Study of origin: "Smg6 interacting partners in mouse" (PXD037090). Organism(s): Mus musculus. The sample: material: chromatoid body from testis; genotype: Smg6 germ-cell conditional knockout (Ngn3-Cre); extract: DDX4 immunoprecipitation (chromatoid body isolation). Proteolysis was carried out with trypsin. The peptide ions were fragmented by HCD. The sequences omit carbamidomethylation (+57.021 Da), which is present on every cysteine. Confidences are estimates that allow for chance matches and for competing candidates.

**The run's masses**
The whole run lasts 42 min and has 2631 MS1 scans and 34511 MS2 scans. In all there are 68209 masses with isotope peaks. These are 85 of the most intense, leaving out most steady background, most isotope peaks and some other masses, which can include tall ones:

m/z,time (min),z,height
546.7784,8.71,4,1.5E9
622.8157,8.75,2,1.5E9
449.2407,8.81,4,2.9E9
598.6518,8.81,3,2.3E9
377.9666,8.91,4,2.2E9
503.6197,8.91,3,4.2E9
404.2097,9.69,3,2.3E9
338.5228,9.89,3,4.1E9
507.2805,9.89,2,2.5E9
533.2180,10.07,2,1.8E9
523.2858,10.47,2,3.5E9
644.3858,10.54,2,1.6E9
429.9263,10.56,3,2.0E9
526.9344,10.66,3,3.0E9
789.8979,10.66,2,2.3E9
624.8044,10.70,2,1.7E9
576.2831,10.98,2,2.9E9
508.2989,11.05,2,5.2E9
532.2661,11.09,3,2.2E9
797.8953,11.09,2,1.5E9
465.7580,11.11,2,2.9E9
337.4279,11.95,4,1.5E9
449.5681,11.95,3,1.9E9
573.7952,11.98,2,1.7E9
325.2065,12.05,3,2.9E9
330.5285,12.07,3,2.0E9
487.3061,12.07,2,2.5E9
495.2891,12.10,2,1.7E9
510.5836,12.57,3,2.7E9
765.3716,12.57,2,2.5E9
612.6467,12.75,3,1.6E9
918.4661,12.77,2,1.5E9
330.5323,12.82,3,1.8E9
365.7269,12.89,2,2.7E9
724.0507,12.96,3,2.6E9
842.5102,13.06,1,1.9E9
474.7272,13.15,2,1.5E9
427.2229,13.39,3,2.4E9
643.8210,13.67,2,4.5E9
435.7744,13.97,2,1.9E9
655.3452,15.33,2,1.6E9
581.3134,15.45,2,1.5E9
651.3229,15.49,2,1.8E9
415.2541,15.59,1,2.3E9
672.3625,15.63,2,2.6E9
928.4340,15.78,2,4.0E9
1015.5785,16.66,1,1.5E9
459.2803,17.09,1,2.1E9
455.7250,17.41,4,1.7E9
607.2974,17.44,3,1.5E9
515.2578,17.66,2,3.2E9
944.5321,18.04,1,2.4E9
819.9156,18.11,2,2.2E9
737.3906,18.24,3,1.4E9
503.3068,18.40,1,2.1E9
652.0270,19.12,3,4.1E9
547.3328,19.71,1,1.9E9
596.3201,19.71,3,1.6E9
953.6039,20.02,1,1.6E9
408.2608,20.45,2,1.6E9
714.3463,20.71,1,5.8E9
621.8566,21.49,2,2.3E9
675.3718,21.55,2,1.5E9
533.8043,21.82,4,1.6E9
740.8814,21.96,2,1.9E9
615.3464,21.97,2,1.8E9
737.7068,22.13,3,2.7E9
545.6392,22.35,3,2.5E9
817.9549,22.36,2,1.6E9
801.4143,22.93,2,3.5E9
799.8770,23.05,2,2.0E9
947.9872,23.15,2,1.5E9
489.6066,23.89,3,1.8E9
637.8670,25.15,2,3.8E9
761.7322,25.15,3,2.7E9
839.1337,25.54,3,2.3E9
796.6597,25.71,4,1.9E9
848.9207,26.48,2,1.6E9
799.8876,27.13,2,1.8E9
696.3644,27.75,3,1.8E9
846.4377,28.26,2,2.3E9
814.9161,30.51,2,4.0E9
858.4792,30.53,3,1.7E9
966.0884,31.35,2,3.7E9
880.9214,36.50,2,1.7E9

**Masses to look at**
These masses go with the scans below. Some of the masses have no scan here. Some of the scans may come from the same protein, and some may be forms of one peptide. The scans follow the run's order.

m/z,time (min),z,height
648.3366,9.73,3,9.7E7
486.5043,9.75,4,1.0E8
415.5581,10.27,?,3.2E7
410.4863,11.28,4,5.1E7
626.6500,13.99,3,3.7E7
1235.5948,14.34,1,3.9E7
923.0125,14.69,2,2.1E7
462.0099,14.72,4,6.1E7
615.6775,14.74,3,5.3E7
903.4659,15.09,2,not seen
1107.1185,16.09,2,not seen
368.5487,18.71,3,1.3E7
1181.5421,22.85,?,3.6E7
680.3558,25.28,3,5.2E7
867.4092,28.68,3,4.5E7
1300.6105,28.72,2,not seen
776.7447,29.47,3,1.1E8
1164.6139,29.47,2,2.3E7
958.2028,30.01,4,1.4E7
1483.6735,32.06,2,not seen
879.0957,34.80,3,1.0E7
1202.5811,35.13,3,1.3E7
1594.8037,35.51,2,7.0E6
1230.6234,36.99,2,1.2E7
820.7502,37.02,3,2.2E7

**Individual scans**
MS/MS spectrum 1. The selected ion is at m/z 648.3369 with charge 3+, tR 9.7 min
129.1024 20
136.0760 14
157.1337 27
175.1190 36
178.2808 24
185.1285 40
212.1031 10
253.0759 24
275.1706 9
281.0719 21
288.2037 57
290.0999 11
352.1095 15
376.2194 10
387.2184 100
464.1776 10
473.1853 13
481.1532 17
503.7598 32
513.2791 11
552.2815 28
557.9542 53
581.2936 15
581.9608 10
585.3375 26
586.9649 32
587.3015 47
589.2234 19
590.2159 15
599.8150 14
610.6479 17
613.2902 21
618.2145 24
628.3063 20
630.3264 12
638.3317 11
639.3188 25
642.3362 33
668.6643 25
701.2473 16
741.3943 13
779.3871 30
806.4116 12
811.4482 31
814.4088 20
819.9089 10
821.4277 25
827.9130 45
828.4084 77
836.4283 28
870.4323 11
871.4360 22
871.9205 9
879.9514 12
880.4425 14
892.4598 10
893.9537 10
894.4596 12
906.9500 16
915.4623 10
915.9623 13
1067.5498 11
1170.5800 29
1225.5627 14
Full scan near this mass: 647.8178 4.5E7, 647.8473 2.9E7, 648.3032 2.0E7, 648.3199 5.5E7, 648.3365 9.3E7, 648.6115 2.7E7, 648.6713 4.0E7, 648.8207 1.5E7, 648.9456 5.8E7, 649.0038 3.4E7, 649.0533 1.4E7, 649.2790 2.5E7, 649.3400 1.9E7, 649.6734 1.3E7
Peptide candidates:
1. LASPGTSRPSSEAREELR 90%
Protein: Thioredoxin reductase 3 (Txnrd3, Q99MD6)
Ion assignments:
157.1337,a2
175.1190,y1
185.1285,b2
288.2037,y2
387.2184,y6^2
557.9542,y15^3
586.9649,y16^3
587.3015,y10^2
610.6479,y17^3
628.3063,internal PSSEAR
642.3362,prec-18^3
779.3871,y14-17^2
827.9130,y15-17^2
828.4084,b16^2
836.4283,y15^2
871.4360,y16-17^2
879.9514,y16^2
906.9500,y17-17^2
915.4623,y17^2
915.9623,y17^2 13C
1170.5800,b12

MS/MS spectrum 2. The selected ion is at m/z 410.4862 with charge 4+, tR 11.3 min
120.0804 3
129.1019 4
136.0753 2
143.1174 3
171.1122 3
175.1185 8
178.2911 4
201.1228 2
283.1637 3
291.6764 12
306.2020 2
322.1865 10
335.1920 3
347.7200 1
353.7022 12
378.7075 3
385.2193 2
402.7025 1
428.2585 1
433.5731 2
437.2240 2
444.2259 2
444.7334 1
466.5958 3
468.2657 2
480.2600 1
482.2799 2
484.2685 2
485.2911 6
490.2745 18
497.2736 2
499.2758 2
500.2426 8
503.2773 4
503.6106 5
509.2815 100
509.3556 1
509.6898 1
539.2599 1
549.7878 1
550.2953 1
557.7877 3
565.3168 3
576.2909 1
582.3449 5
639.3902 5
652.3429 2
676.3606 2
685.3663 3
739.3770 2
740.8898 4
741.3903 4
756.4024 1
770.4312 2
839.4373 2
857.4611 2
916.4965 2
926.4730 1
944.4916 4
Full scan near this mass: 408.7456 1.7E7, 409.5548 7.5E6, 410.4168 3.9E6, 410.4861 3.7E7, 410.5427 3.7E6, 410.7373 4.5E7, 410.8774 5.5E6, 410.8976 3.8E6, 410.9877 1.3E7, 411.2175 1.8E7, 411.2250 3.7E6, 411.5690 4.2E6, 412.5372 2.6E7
Peptide candidates:
1. LGAVR(me2)GGLMSSPPGRR 85%
2. something unlisted 15%
Protein: Thioredoxin reductase 3 (Txnrd3, Q99MD6)
Ion assignments:
143.1174,a2
171.1122,b2
175.1185,y1
283.1637,y5-17^2
291.6764,y5^2
335.1920,y6^2
378.7075,y7^2
433.5731,y12^3
444.2259,y8^2
466.5958,y13^3
468.2657,y4-17
485.2911,y4
490.2745,y14^3
509.2815,y15^3
557.7877,y11^2
565.3168,y5-17
582.3449,y5
639.3902,b7
652.3429,y6-17
739.3770,y7-17
756.4024,y7

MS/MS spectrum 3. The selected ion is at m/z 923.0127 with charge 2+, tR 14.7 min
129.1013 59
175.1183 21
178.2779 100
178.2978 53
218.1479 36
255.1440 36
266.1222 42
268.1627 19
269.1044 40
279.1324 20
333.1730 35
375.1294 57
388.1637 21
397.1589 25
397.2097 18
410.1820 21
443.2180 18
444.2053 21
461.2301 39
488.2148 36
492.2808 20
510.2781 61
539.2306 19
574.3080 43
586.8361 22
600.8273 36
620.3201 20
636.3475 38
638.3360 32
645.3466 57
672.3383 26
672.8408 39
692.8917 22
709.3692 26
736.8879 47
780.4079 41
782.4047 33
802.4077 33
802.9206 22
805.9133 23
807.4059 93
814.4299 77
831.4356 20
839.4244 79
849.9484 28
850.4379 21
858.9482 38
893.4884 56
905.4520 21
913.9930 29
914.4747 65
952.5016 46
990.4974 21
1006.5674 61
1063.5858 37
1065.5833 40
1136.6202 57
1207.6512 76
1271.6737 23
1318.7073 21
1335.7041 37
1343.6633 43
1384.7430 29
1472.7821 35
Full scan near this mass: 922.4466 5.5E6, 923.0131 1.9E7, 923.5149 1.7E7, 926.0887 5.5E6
Peptide candidates:
1. KLMHQAALLGHALQDAK 99%
Protein: Thioredoxin reductase 3 (Txnrd3, Q99MD6)
Ion assignments:
129.1013,y1-18
218.1479,y2
266.1222,internal HQ
269.1044,internal MH
333.1730,y3
397.1589,internal MHQ
443.2180,y4-18
444.2053,y4-17
461.2301,y4
510.2781,b4
574.3080,y5
600.8273,b11^2
620.3201,b5-18
636.3475,b12^2
638.3360,b5
645.3466,y6
692.8917,b13^2
709.3692,b6
736.8879,y14^2
780.4079,b7
782.4047,y7
802.4077,y15^2
805.9133,b15-17^2
814.4299,b15^2
839.4244,y8
849.9484,b16^2
850.4379,y16-17^2
858.9482,y16^2
893.4884,b8
913.9930,prec-18^2
914.4747,prec-17^2
952.5016,y9
1006.5674,b9
1063.5858,b10
1065.5833,y10
1136.6202,y11
1207.6512,y12
1271.6737,b12
1318.7073,y13-17
1335.7041,y13
1472.7821,y14

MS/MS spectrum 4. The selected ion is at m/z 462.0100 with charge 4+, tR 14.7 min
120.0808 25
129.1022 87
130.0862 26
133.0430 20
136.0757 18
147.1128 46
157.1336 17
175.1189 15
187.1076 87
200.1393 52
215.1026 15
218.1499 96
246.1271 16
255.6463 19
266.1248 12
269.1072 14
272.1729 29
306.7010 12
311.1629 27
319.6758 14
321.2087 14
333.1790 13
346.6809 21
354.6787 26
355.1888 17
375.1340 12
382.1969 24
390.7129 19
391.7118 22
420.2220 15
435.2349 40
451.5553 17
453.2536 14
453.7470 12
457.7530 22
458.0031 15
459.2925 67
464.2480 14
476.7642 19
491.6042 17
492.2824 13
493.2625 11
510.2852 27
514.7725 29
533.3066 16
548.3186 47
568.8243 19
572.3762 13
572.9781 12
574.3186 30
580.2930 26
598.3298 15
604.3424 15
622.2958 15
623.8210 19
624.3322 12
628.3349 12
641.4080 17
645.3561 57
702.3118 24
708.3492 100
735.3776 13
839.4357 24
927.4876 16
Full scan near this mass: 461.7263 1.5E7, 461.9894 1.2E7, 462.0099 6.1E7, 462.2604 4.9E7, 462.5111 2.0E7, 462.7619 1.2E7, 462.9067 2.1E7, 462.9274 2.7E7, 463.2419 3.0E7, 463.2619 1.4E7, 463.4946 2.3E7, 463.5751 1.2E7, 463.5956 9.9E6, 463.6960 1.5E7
Same neutral mass as scan 3, at another charge and at about the same time. Recurring here: that scan's b4, y2, y3, y5, y6 and y8.
Peptide candidates:
1. KLMHQAALLGHALQDAK 99%
Protein: Thioredoxin reductase 3 (Txnrd3, Q99MD6)
Ion assignments:
129.1022,y1-18
130.0862,y1-17
147.1128,y1
200.1393,y2-18
218.1499,y2
255.6463,b4^2
266.1248,internal GHA
311.1629,b5-17^2
319.6758,b5^2
333.1790,y3
346.6809,b6-17^2
382.1969,b7-17^2
390.7129,b7^2
391.7118,y7^2
420.2220,y8^2
457.7530,prec-17^4
458.0031,prec-17^4 13C
476.7642,y9^2
491.6042,y14^3
493.2625,b4-17
510.2852,b4
533.3066,y10^2
568.8243,y11^2
572.9781,y16^3
574.3186,y5
604.3424,y12^2
628.3349,y6-17
645.3561,y6
839.4357,y8

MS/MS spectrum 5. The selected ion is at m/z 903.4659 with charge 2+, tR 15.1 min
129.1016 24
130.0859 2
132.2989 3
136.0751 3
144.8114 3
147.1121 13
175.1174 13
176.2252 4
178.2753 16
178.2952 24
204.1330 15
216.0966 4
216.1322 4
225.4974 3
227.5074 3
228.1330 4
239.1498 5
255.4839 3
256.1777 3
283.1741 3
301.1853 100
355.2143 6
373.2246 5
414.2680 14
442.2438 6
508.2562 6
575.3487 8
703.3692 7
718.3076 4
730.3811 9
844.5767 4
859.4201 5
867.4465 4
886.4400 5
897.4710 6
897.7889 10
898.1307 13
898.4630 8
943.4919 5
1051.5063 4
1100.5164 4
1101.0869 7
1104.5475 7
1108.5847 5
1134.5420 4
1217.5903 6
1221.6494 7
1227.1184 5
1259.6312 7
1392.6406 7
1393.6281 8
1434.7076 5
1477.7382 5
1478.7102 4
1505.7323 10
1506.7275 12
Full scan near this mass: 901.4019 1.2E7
Peptide candidates:
1. KMLSSGVCTSNVQLPGK 99%
Protein: Retinol dehydrogenase 11 (Rdh11, Q9QYF1)
Ion assignments:
129.1016,y1-18
130.0859,y1-17
147.1121,y1
204.1330,y2
228.1330,internal VQ
283.1741,y3-18
301.1853,y3
355.2143,b3-18
373.2246,b3
414.2680,y4
442.2438,b4-18
703.3692,b7
1259.6312,y12
1392.6406,b13
1477.7382,a14
1505.7323,b14
1506.7275,b14 13C

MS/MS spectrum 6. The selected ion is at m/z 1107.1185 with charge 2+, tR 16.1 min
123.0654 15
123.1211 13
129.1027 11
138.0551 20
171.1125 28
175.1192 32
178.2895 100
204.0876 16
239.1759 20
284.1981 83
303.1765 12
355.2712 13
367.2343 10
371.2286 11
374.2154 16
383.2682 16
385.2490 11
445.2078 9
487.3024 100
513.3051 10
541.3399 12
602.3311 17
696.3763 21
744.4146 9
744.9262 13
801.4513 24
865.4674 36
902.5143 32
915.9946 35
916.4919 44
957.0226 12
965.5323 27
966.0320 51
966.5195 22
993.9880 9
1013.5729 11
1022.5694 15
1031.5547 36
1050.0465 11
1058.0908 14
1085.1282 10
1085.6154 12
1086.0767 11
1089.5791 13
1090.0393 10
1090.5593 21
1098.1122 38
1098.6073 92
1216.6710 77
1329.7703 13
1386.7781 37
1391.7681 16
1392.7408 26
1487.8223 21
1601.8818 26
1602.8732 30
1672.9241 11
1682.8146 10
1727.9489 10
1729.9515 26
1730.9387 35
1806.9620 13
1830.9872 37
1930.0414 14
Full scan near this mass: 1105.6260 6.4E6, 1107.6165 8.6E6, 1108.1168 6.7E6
Peptide candidates:
1. VAIVTGANTGIGKETAKDLAQR 99%
Protein: Retinol dehydrogenase 11 (Rdh11, Q9QYF1)
Ion assignments:
171.1125,b2
175.1192,y1
284.1981,b3
303.1765,y2
355.2712,a4
371.2286,internal IVTG
374.2154,y3
383.2682,b4
385.2490,internal AIVT
487.3024,y4
541.3399,b6
602.3311,y5
744.4146,y14^2
801.4513,y7
865.4674,y17^2
902.5143,y8
915.9946,y18^2
916.4919,y18^2 13C
957.0226,y19-17^2
965.5323,y19^2
966.0320,y19^2 13C
1013.5729,y20-17^2
1031.5547,y9
1098.1122,prec-18^2
1098.6073,prec-17^2
1216.6710,y11
1329.7703,y12
1386.7781,y13
1487.8223,y14
1601.8818,y15
1602.8732,y15 13C
1672.9241,y16
1729.9515,y17
1830.9872,y18
1930.0414,y19

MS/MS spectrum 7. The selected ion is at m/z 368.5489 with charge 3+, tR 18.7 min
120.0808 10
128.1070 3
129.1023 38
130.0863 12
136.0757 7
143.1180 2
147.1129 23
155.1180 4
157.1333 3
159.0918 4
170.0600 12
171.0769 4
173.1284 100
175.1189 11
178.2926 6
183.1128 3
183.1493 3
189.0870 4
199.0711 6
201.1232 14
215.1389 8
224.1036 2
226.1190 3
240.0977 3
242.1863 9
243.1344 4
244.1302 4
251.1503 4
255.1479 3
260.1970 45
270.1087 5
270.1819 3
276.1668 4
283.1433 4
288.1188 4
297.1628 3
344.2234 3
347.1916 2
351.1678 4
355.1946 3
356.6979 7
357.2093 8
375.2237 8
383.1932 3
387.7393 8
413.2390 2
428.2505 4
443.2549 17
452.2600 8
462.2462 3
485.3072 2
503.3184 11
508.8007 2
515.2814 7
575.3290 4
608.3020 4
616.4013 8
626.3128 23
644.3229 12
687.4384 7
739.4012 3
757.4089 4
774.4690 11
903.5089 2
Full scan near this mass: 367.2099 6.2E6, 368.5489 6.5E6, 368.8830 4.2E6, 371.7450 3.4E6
Peptide candidates:
1. SLESALKDLK 99%
Protein: Actin-related protein 2/3 complex subunit 1B (Arpc1b, Q9WV32)
Ion assignments:
129.1023,y1-18
130.0863,y1-17
147.1129,y1
173.1284,a2
183.1128,b2-18
201.1232,b2
215.1389,internal LE-28
242.1863,y2-18
243.1344,internal LE
244.1302,internal KD
260.1970,y2
270.1087,internal ESA-18
288.1188,internal ESA
344.2234,y6^2
356.6979,b7-17^2
357.2093,y3-18
375.2237,y3
387.7393,y7^2
428.2505,internal ALKD
443.2549,y8-18^2
452.2600,y8^2
485.3072,y4-18
503.3184,y4
508.8007,y9^2
616.4013,y5
687.4384,y6
774.4690,y7
903.5089,y8

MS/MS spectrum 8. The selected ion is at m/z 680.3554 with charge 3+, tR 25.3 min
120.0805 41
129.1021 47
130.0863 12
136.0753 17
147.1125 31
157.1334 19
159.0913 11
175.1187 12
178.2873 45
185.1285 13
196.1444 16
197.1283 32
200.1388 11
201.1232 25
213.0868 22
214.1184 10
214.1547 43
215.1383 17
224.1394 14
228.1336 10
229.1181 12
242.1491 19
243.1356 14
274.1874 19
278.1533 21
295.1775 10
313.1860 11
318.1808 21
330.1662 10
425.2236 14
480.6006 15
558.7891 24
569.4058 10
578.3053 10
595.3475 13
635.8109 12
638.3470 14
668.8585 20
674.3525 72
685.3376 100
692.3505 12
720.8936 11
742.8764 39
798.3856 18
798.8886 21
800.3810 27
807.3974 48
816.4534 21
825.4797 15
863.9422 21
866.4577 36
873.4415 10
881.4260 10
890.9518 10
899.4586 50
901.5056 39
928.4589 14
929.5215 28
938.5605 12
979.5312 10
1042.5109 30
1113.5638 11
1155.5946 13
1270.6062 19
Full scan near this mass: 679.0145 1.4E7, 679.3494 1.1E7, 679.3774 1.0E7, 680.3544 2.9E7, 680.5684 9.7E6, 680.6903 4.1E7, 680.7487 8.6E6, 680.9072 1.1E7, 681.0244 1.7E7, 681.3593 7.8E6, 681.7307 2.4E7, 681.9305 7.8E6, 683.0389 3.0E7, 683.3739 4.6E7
Peptide candidates:
1. QLALETIDINKDPYFMK 99%
Protein: Splicing factor 3A subunit 2 (Sf3a2, Q62203)
Ion assignments:
120.0805,immonium F
129.1021,y1-18
130.0863,y1-17
136.0753,immonium Y
147.1125,y1
157.1334,internal LA-28
185.1285,internal LA
197.1283,internal TI-18
200.1388,internal IN-28
201.1232,internal ID-28
213.0868,internal DP
214.1547,a2
215.1383,internal TI
224.1394,b2-18
228.1336,internal IN
229.1181,internal ID
242.1491,b2
243.1356,internal LE
278.1533,y2
295.1775,b3-18
313.1860,b3
330.1662,internal TID
425.2236,y3
578.3053,y9^2
635.8109,y10^2
638.3470,b6-18
668.8585,b12-18^2
674.3525,prec-18^3
685.3376,y5
692.3505,y11^2
742.8764,y12^2
798.3856,y13-18^2
798.8886,y13-17^2
807.3974,y13^2
863.9422,y14^2
866.4577,b8-18
890.9518,y15-17^2
899.4586,y15^2
928.4589,y7
979.5312,b9-18
1042.5109,y8
1155.5946,y9
1270.6062,y10

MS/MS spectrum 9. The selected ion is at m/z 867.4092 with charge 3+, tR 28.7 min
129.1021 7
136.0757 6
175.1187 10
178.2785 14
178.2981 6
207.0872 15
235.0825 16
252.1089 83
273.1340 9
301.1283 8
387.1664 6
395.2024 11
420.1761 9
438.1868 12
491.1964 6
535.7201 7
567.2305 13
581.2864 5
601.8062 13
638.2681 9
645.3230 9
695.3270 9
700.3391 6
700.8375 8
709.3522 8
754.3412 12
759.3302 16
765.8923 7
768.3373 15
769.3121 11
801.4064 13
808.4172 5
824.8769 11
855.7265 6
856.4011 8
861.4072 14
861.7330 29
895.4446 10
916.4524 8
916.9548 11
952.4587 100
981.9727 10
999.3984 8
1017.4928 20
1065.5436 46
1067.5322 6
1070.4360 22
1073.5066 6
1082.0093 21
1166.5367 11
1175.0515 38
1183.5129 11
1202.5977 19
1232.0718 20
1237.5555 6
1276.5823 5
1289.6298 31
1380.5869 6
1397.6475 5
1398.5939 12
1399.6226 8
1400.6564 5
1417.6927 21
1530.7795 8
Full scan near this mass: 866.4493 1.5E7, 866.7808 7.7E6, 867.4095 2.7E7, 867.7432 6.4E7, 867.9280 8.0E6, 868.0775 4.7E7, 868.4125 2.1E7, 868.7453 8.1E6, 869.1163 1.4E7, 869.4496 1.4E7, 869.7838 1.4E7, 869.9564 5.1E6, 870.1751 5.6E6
Peptide candidates:
1. HNWEAMTEAIQSHIGSLNWGYR 99%
Protein: Thioredoxin reductase 3 (Txnrd3, Q99MD6)
Ion assignments:
136.0757,immonium Y
175.1187,y1
235.0825,b2-17
252.1089,b2
273.1340,internal NW-28
301.1283,internal NW
387.1664,internal WEA
395.2024,y3
420.1761,b3-18
438.1868,b3
491.1964,b8-18^2
535.7201,b9^2
567.2305,b4
581.2864,y4
601.8062,y10^2
638.2681,b5
645.3230,y11^2
695.3270,y5
700.3391,y12-18^2
700.8375,y12-17^2
709.3522,y12^2
759.3302,b13-18^2
765.8923,y13^2
768.3373,b13^2
769.3121,b6
801.4064,y14^2
808.4172,y6
824.8769,b14^2
861.4072,prec-18^3
861.7330,prec-17^3
895.4446,y7
916.4524,y16^2
916.9548,y16^2 13C
952.4587,y8
981.9727,y17^2
999.3984,b8
1017.4928,y18^2
1065.5436,y9
1070.4360,b9
1073.5066,y19-17^2
1082.0093,y19^2
1166.5367,y20-17^2
1175.0515,y20^2
1183.5129,b10
1202.5977,y10
1232.0718,y21^2
1289.6298,y11
1380.5869,b12-18
1398.5939,b12
1400.6564,y12-17
1417.6927,y12
1530.7795,y13

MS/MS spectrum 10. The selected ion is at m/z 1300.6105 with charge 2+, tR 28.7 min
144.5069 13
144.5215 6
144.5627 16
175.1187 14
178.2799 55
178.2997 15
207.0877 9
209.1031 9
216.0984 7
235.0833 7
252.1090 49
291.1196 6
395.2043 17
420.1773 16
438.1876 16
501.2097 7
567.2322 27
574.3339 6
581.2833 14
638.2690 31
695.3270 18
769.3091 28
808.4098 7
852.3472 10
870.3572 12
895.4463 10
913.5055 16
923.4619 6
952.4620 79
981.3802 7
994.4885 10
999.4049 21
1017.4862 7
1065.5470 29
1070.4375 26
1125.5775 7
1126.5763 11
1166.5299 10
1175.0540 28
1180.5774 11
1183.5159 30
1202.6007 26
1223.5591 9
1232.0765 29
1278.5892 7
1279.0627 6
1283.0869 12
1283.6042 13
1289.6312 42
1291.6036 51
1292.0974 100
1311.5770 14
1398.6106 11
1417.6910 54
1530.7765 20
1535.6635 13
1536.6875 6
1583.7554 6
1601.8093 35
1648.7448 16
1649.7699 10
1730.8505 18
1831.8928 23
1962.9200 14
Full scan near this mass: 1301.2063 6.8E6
Same neutral mass as scan 9, in a different charge state and at about the same time. Shared peaks include scan 9's y9, y10, y11, y12, y13, y18^2, y20^2 and y21^2.
Peptide candidates:
1. HNWEAMTEAIQSHIGSLNWGYR 99%
Protein: Thioredoxin reductase 3 (Txnrd3, Q99MD6)
Ion assignments:
175.1187,y1
216.0984,internal QS
235.0833,b2-17
252.1090,b2
395.2043,y3
420.1773,b3-18
438.1876,b3
501.2097,internal NWEA
567.2322,b4
581.2833,y4
638.2690,b5
695.3270,y5
769.3091,b6
808.4098,y6
852.3472,b7-18
870.3572,b7
895.4463,y7
952.4620,y8
981.3802,b8-18
999.4049,b8
1017.4862,y18^2
1065.5470,y9
1070.4375,b9
1166.5299,y20-17^2
1175.0540,y20^2
1183.5159,b10
1202.6007,y10
1223.5591,y21-17^2
1232.0765,y21^2
1289.6312,y11
1291.6036,prec-18^2
1292.0974,prec-17^2
1311.5770,b11
1398.6106,b12
1417.6910,y12
1530.7765,y13
1535.6635,b13
1601.8093,y14
1648.7448,b14
1730.8505,y15
1831.8928,y16
1962.9200,y17

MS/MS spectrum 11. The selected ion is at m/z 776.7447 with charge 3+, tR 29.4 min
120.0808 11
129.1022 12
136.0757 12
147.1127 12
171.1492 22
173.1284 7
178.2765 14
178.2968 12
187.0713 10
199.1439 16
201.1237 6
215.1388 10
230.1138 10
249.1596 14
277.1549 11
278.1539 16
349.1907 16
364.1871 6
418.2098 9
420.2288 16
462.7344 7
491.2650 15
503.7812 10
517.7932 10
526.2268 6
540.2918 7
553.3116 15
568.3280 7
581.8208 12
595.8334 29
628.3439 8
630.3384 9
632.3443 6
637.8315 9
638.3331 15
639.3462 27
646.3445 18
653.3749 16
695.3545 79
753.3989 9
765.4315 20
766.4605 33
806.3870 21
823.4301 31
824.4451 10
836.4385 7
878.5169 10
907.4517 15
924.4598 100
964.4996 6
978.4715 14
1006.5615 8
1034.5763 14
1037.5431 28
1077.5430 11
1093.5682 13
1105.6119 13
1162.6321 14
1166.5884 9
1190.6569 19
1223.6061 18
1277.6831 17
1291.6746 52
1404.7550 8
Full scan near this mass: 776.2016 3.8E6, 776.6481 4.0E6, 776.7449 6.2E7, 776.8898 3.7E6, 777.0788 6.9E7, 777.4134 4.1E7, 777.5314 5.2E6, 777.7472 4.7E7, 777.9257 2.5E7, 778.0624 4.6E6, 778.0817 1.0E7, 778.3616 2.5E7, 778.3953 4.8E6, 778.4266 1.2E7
Peptide candidates:
1. VVGFHLLGPNAGEITQGFAAAMK 99%
Protein: Thioredoxin reductase 3 (Txnrd3, Q99MD6)
Ion assignments:
120.0808,immonium F
129.1022,y1-18
147.1127,y1
171.1492,a2
187.0713,internal GE
199.1439,b2
215.1388,internal IT
230.1138,internal TQ
278.1539,y2
349.1907,y3
420.2288,y4
462.7344,y9^2
491.2650,y5
517.7932,b10^2
540.2918,b5
553.3116,b11^2
581.8208,b12^2
637.8315,b13-17^2
638.3331,y6
646.3445,b13^2
653.3749,b6
695.3545,y7
766.4605,b7
806.3870,y8-17
924.4598,y9
1034.5763,b10
1037.5431,y10
1105.6119,b11
1162.6321,b12
1166.5884,y11
1223.6061,y12
1291.6746,b13
1404.7550,b14

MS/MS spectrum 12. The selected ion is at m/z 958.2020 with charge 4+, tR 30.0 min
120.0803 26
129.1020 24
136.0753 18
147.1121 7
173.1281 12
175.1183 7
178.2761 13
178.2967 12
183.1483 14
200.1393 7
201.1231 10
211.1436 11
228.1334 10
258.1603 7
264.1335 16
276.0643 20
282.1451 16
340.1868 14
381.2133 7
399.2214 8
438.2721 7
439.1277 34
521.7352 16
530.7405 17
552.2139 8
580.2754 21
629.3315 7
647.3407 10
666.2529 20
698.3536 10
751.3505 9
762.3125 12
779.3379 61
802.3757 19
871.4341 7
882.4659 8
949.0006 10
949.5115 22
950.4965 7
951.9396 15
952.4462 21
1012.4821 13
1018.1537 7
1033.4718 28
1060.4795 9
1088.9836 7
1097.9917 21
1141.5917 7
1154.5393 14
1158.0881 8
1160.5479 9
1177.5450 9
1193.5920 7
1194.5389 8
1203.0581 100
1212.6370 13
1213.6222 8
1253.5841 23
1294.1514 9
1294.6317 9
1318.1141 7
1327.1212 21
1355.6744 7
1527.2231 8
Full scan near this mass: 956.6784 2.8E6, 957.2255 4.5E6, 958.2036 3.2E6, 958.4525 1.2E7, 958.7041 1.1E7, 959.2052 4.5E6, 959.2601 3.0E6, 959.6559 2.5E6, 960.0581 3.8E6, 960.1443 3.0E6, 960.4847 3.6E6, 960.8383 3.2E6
Peptide candidates:
1. CDYINIPTTVFTPLEYGCCGLSEEKAIEMYKK 99%
Protein: Thioredoxin reductase 3 (Txnrd3, Q99MD6)
Ion assignments:
120.0803,immonium F
129.1020,y1-18
136.0753,immonium Y
147.1121,y1
173.1281,internal TV-28
183.1483,internal IP-28
200.1393,internal KA
201.1231,internal TV
211.1436,internal IP
228.1334,internal IN
276.0643,b2
340.1868,internal PLE
399.2214,internal PTTV
438.2721,y3
439.1277,b3
552.2139,b4
647.3407,internal PTTVFT
666.2529,b5
698.3536,y5
762.3125,b6-17
779.3379,b6
802.3757,y20^3
882.4659,y7
951.9396,y16^2
952.4462,y16^2 13C
1033.4718,y17^2
1060.4795,b9-18
1088.9836,y18-18^2
1097.9917,y18^2
1154.5393,y19^2
1177.5450,b10
1194.5389,y20-17^2
1203.0581,y20^2
1253.5841,y21^2
1318.1141,y22-18^2
1327.1212,y22^2
1355.6744,y11

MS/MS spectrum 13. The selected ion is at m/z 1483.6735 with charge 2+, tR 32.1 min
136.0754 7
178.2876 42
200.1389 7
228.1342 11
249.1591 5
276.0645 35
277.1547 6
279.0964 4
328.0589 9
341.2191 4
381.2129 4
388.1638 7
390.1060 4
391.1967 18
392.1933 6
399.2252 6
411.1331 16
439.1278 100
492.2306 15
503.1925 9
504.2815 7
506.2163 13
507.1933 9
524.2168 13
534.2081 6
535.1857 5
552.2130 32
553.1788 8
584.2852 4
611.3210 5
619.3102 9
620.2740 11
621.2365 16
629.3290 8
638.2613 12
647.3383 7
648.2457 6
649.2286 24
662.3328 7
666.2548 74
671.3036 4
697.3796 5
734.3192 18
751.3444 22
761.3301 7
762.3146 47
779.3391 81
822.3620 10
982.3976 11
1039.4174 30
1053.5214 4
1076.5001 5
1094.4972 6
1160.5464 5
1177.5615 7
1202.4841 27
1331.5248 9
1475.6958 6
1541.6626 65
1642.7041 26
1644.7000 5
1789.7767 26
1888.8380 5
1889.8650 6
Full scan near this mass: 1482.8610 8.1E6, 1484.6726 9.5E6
Compared with scan 12, the neutral mass is about 863.45 Da lighter. The peaks in common include scan 12's b2, b3, b4, b5, b6 and b10. Shifted by that mass: that scan's y11 to 492.2306 (y4 here).
Peptide candidates:
1. CDYINIPTTVFTPLEYGCCGLSEEK 99%
Protein: Thioredoxin reductase 3 (Txnrd3, Q99MD6)
Ion assignments:
136.0754,immonium Y
200.1389,internal IN-28
228.1342,internal IN
249.1591,internal YI-28
276.0645,b2
277.1547,internal YI
279.0964,internal DY
341.2191,internal INI
391.1967,internal YIN
399.2252,internal PTTV
411.1331,a3
439.1278,b3
492.2306,y4
504.2815,internal YINI
524.2168,a4
552.2130,b4
638.2613,a5
647.3383,internal PTTVFT
648.2457,b5-18
649.2286,b5-17
662.3328,y6
666.2548,b5
751.3444,a6
761.3301,b6-18
762.3146,b6-17
779.3391,b6
822.3620,y7
982.3976,y8
1039.4174,y9
1094.4972,y19^2
1177.5615,b10
1202.4841,y10
1331.5248,y11
1541.6626,y13
1642.7041,y14
1789.7767,y15
1888.8380,y16

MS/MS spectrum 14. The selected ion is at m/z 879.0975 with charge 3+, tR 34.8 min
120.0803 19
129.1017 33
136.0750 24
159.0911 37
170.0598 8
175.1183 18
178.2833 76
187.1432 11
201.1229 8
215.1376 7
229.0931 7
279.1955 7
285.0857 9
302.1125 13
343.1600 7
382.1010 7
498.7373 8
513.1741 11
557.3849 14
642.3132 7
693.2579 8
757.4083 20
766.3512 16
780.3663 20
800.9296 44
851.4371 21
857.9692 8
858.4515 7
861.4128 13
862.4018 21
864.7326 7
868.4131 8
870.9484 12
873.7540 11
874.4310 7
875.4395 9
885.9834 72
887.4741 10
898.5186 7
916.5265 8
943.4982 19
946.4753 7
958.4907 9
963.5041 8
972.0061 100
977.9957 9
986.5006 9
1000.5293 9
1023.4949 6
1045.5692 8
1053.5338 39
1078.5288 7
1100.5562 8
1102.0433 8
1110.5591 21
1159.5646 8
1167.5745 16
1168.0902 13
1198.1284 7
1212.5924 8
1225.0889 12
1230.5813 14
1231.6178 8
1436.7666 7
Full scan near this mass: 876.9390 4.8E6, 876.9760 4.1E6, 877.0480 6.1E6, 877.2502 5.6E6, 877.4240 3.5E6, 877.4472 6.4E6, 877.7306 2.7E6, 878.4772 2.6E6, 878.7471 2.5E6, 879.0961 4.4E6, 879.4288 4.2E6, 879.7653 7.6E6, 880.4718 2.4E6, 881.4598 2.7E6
Peptide candidates:
1. WDNNYGDGISPMAWIGSVDILRR 99%
Protein: Protein-glutamine gamma-glutamyltransferase 2 (Tgm2, P21981)
Ion assignments:
136.0750,immonium Y
159.0911,immonium W
175.1183,y1
201.1229,internal IS
229.0931,internal NN
279.1955,y4^2
302.1125,b2
343.1600,internal GDGI
513.1741,b4-17
557.3849,y4
693.2579,b5
757.4083,y13^2
800.9296,y14^2
885.9834,y16^2
943.4982,y17^2
963.5041,y18-17^2
972.0061,y18^2
1053.5338,y19^2
1102.0433,y20-17^2
1110.5591,y20^2
1167.5745,y21^2
1225.0889,y22^2

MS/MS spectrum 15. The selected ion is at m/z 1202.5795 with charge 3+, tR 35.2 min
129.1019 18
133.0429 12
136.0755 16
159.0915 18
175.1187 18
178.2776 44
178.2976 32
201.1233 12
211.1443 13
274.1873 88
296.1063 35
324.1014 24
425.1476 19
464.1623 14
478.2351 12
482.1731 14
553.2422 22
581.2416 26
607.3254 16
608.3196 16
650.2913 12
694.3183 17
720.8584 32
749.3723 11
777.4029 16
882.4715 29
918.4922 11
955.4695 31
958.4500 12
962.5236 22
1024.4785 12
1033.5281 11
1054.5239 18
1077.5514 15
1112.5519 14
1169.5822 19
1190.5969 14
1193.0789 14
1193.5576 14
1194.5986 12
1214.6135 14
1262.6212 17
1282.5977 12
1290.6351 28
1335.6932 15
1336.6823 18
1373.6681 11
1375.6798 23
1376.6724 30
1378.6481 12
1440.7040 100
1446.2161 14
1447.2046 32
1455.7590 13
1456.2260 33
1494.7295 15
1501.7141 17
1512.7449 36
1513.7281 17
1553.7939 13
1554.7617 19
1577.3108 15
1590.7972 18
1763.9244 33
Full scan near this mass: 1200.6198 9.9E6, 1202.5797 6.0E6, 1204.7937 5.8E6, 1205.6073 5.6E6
Peptide candidates: unknown

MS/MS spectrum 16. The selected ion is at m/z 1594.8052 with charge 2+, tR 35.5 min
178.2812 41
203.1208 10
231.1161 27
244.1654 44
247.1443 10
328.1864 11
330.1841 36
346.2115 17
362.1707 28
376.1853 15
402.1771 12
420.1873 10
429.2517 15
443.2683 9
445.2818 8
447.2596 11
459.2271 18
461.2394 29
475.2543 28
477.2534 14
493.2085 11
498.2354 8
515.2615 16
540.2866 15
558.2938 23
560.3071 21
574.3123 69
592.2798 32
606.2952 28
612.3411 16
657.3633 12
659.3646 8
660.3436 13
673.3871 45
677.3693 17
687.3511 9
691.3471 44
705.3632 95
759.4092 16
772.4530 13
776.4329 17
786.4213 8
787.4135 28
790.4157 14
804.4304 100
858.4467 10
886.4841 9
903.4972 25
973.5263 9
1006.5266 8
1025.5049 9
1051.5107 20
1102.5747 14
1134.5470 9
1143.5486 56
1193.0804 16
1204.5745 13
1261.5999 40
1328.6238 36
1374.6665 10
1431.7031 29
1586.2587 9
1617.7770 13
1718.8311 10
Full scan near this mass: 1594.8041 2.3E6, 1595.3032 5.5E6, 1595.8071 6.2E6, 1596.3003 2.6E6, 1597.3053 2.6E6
Peptide candidates:
1. VMVLDFVVPSPQGTTWGLGGTCVNVGCIPK 99%
Protein: Thioredoxin reductase 3 (Txnrd3, Q99MD6)
Ion assignments:
203.1208,a2
231.1161,b2
244.1654,y2
247.1443,internal FV
328.1864,internal VLD
330.1841,b3
346.2115,internal FVV
362.1707,internal DFV
376.1853,internal LDF
443.2683,b4
459.2271,internal MVLD
461.2394,internal DFVV
475.2543,internal VLDF
540.2866,b5-18
558.2938,b5
677.3693,a6
687.3511,b6-18
705.3632,b6
776.4329,a7
786.4213,b7-18
787.4135,y7
804.4304,b7
886.4841,y8
903.4972,b8
1051.5107,y20^2
1134.5470,y22-18^2
1143.5486,y22^2
1193.0804,y23^2
1204.5745,y11
1261.5999,y12
1431.7031,y14
1617.7770,y15
1718.8311,y16

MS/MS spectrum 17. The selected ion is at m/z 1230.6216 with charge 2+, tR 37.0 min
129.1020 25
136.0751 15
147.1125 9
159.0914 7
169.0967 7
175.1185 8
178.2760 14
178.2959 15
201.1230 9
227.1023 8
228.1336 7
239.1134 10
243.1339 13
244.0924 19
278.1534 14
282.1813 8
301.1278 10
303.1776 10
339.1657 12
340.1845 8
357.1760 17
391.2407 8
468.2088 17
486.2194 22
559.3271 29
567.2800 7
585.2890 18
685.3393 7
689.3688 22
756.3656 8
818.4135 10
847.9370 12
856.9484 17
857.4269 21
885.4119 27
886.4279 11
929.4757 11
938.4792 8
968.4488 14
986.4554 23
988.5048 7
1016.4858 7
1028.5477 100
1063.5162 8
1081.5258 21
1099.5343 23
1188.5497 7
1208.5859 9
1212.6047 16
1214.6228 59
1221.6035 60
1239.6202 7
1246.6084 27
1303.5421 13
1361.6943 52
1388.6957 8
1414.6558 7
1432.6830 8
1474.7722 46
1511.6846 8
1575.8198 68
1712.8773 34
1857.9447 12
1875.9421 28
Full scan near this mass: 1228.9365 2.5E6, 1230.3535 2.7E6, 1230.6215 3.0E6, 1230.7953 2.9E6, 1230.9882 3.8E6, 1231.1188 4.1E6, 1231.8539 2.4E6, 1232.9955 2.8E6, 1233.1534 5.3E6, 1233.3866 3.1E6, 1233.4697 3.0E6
Peptide candidates:
1. ENLEVYHTLFWPLEWTVAGR 99%
Protein: Thioredoxin reductase 3 (Txnrd3, Q99MD6)
Ion assignments:
136.0751,immonium Y
159.0914,immonium W
175.1185,y1
201.1230,internal TV
228.1336,internal NL
239.1134,internal HT
243.1339,internal LE
244.0924,b2
301.1278,internal YH
303.1776,y3
339.1657,b3-18
340.1845,internal PLE
357.1760,b3
468.2088,b4-18
486.2194,b4
567.2800,b5-18
585.2890,b5
689.3688,y6
756.3656,b12-18^2
818.4135,y7
847.9370,y14-18^2
856.9484,y14^2
885.4119,b7
886.4279,b14^2
929.4757,y15-18^2
938.4792,y15^2
968.4488,b8-18
986.4554,b8
1028.5477,y9
1081.5258,b9-18
1099.5343,b9
1214.6228,y10
1221.6035,prec-18^2
1246.6084,b10
1361.6943,y11
1414.6558,b11-18
1432.6830,b11
1474.7722,y12
1575.8198,y13
1712.8773,y14
1857.9447,y15-18
1875.9421,y15

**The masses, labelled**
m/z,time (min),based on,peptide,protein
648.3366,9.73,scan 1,LASPGTSRPSSEAREELR,Txnrd3
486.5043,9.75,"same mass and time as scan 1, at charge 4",LASPGTSRPSSEAREELR,Txnrd3
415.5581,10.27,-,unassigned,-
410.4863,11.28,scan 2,LGAVR(me2)GGLMSSPPGRR,Txnrd3
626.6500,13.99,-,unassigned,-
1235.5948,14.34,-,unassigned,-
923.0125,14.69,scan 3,KLMHQAALLGHALQDAK,Txnrd3
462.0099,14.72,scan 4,KLMHQAALLGHALQDAK,Txnrd3
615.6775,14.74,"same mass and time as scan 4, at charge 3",KLMHQAALLGHALQDAK,Txnrd3
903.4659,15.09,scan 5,KMLSSGVCTSNVQLPGK,Rdh11
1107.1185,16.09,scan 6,VAIVTGANTGIGKETAKDLAQR,Rdh11
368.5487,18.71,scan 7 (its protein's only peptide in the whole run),SLESALKDLK,Arpc1b (rests on one peptide)
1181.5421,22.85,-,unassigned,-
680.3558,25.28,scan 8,QLALETIDINKDPYFMK,Sf3a2
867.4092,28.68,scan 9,HNWEAMTEAIQSHIGSLNWGYR,Txnrd3
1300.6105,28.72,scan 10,HNWEAMTEAIQSHIGSLNWGYR,Txnrd3
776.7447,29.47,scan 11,VVGFHLLGPNAGEITQGFAAAMK,Txnrd3
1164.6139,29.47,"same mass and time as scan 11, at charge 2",VVGFHLLGPNAGEITQGFAAAMK,Txnrd3
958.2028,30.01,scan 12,CDYINIPTTVFTPLEYGCCGLSEEKAIEMYKK,Txnrd3
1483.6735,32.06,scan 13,CDYINIPTTVFTPLEYGCCGLSEEK,Txnrd3
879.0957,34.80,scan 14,WDNNYGDGISPMAWIGSVDILRR,Tgm2
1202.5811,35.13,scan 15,unassigned,-
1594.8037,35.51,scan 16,VMVLDFVVPSPQGTTWGLGGTCVNVGCIPK,Txnrd3
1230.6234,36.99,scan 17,ENLEVYHTLFWPLEWTVAGR,Txnrd3
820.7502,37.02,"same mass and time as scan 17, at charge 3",ENLEVYHTLFWPLEWTVAGR,Txnrd3

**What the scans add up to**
- Scans 1, 2, 3, 4, 9, 10, 11, 12, 13, 16 and 17: 9 peptides of Thioredoxin reductase 3 (Txnrd3, Q99MD6). These scans cover residues 30-45, 48-65, 191-237, 249-270, 518-569 and 588-610 of its 652 residues.
- Scans 5 and 6: 2 peptides of Retinol dehydrogenase 11 (Rdh11, Q9QYF1). These scans cover residues 23-61 of its 316 residues.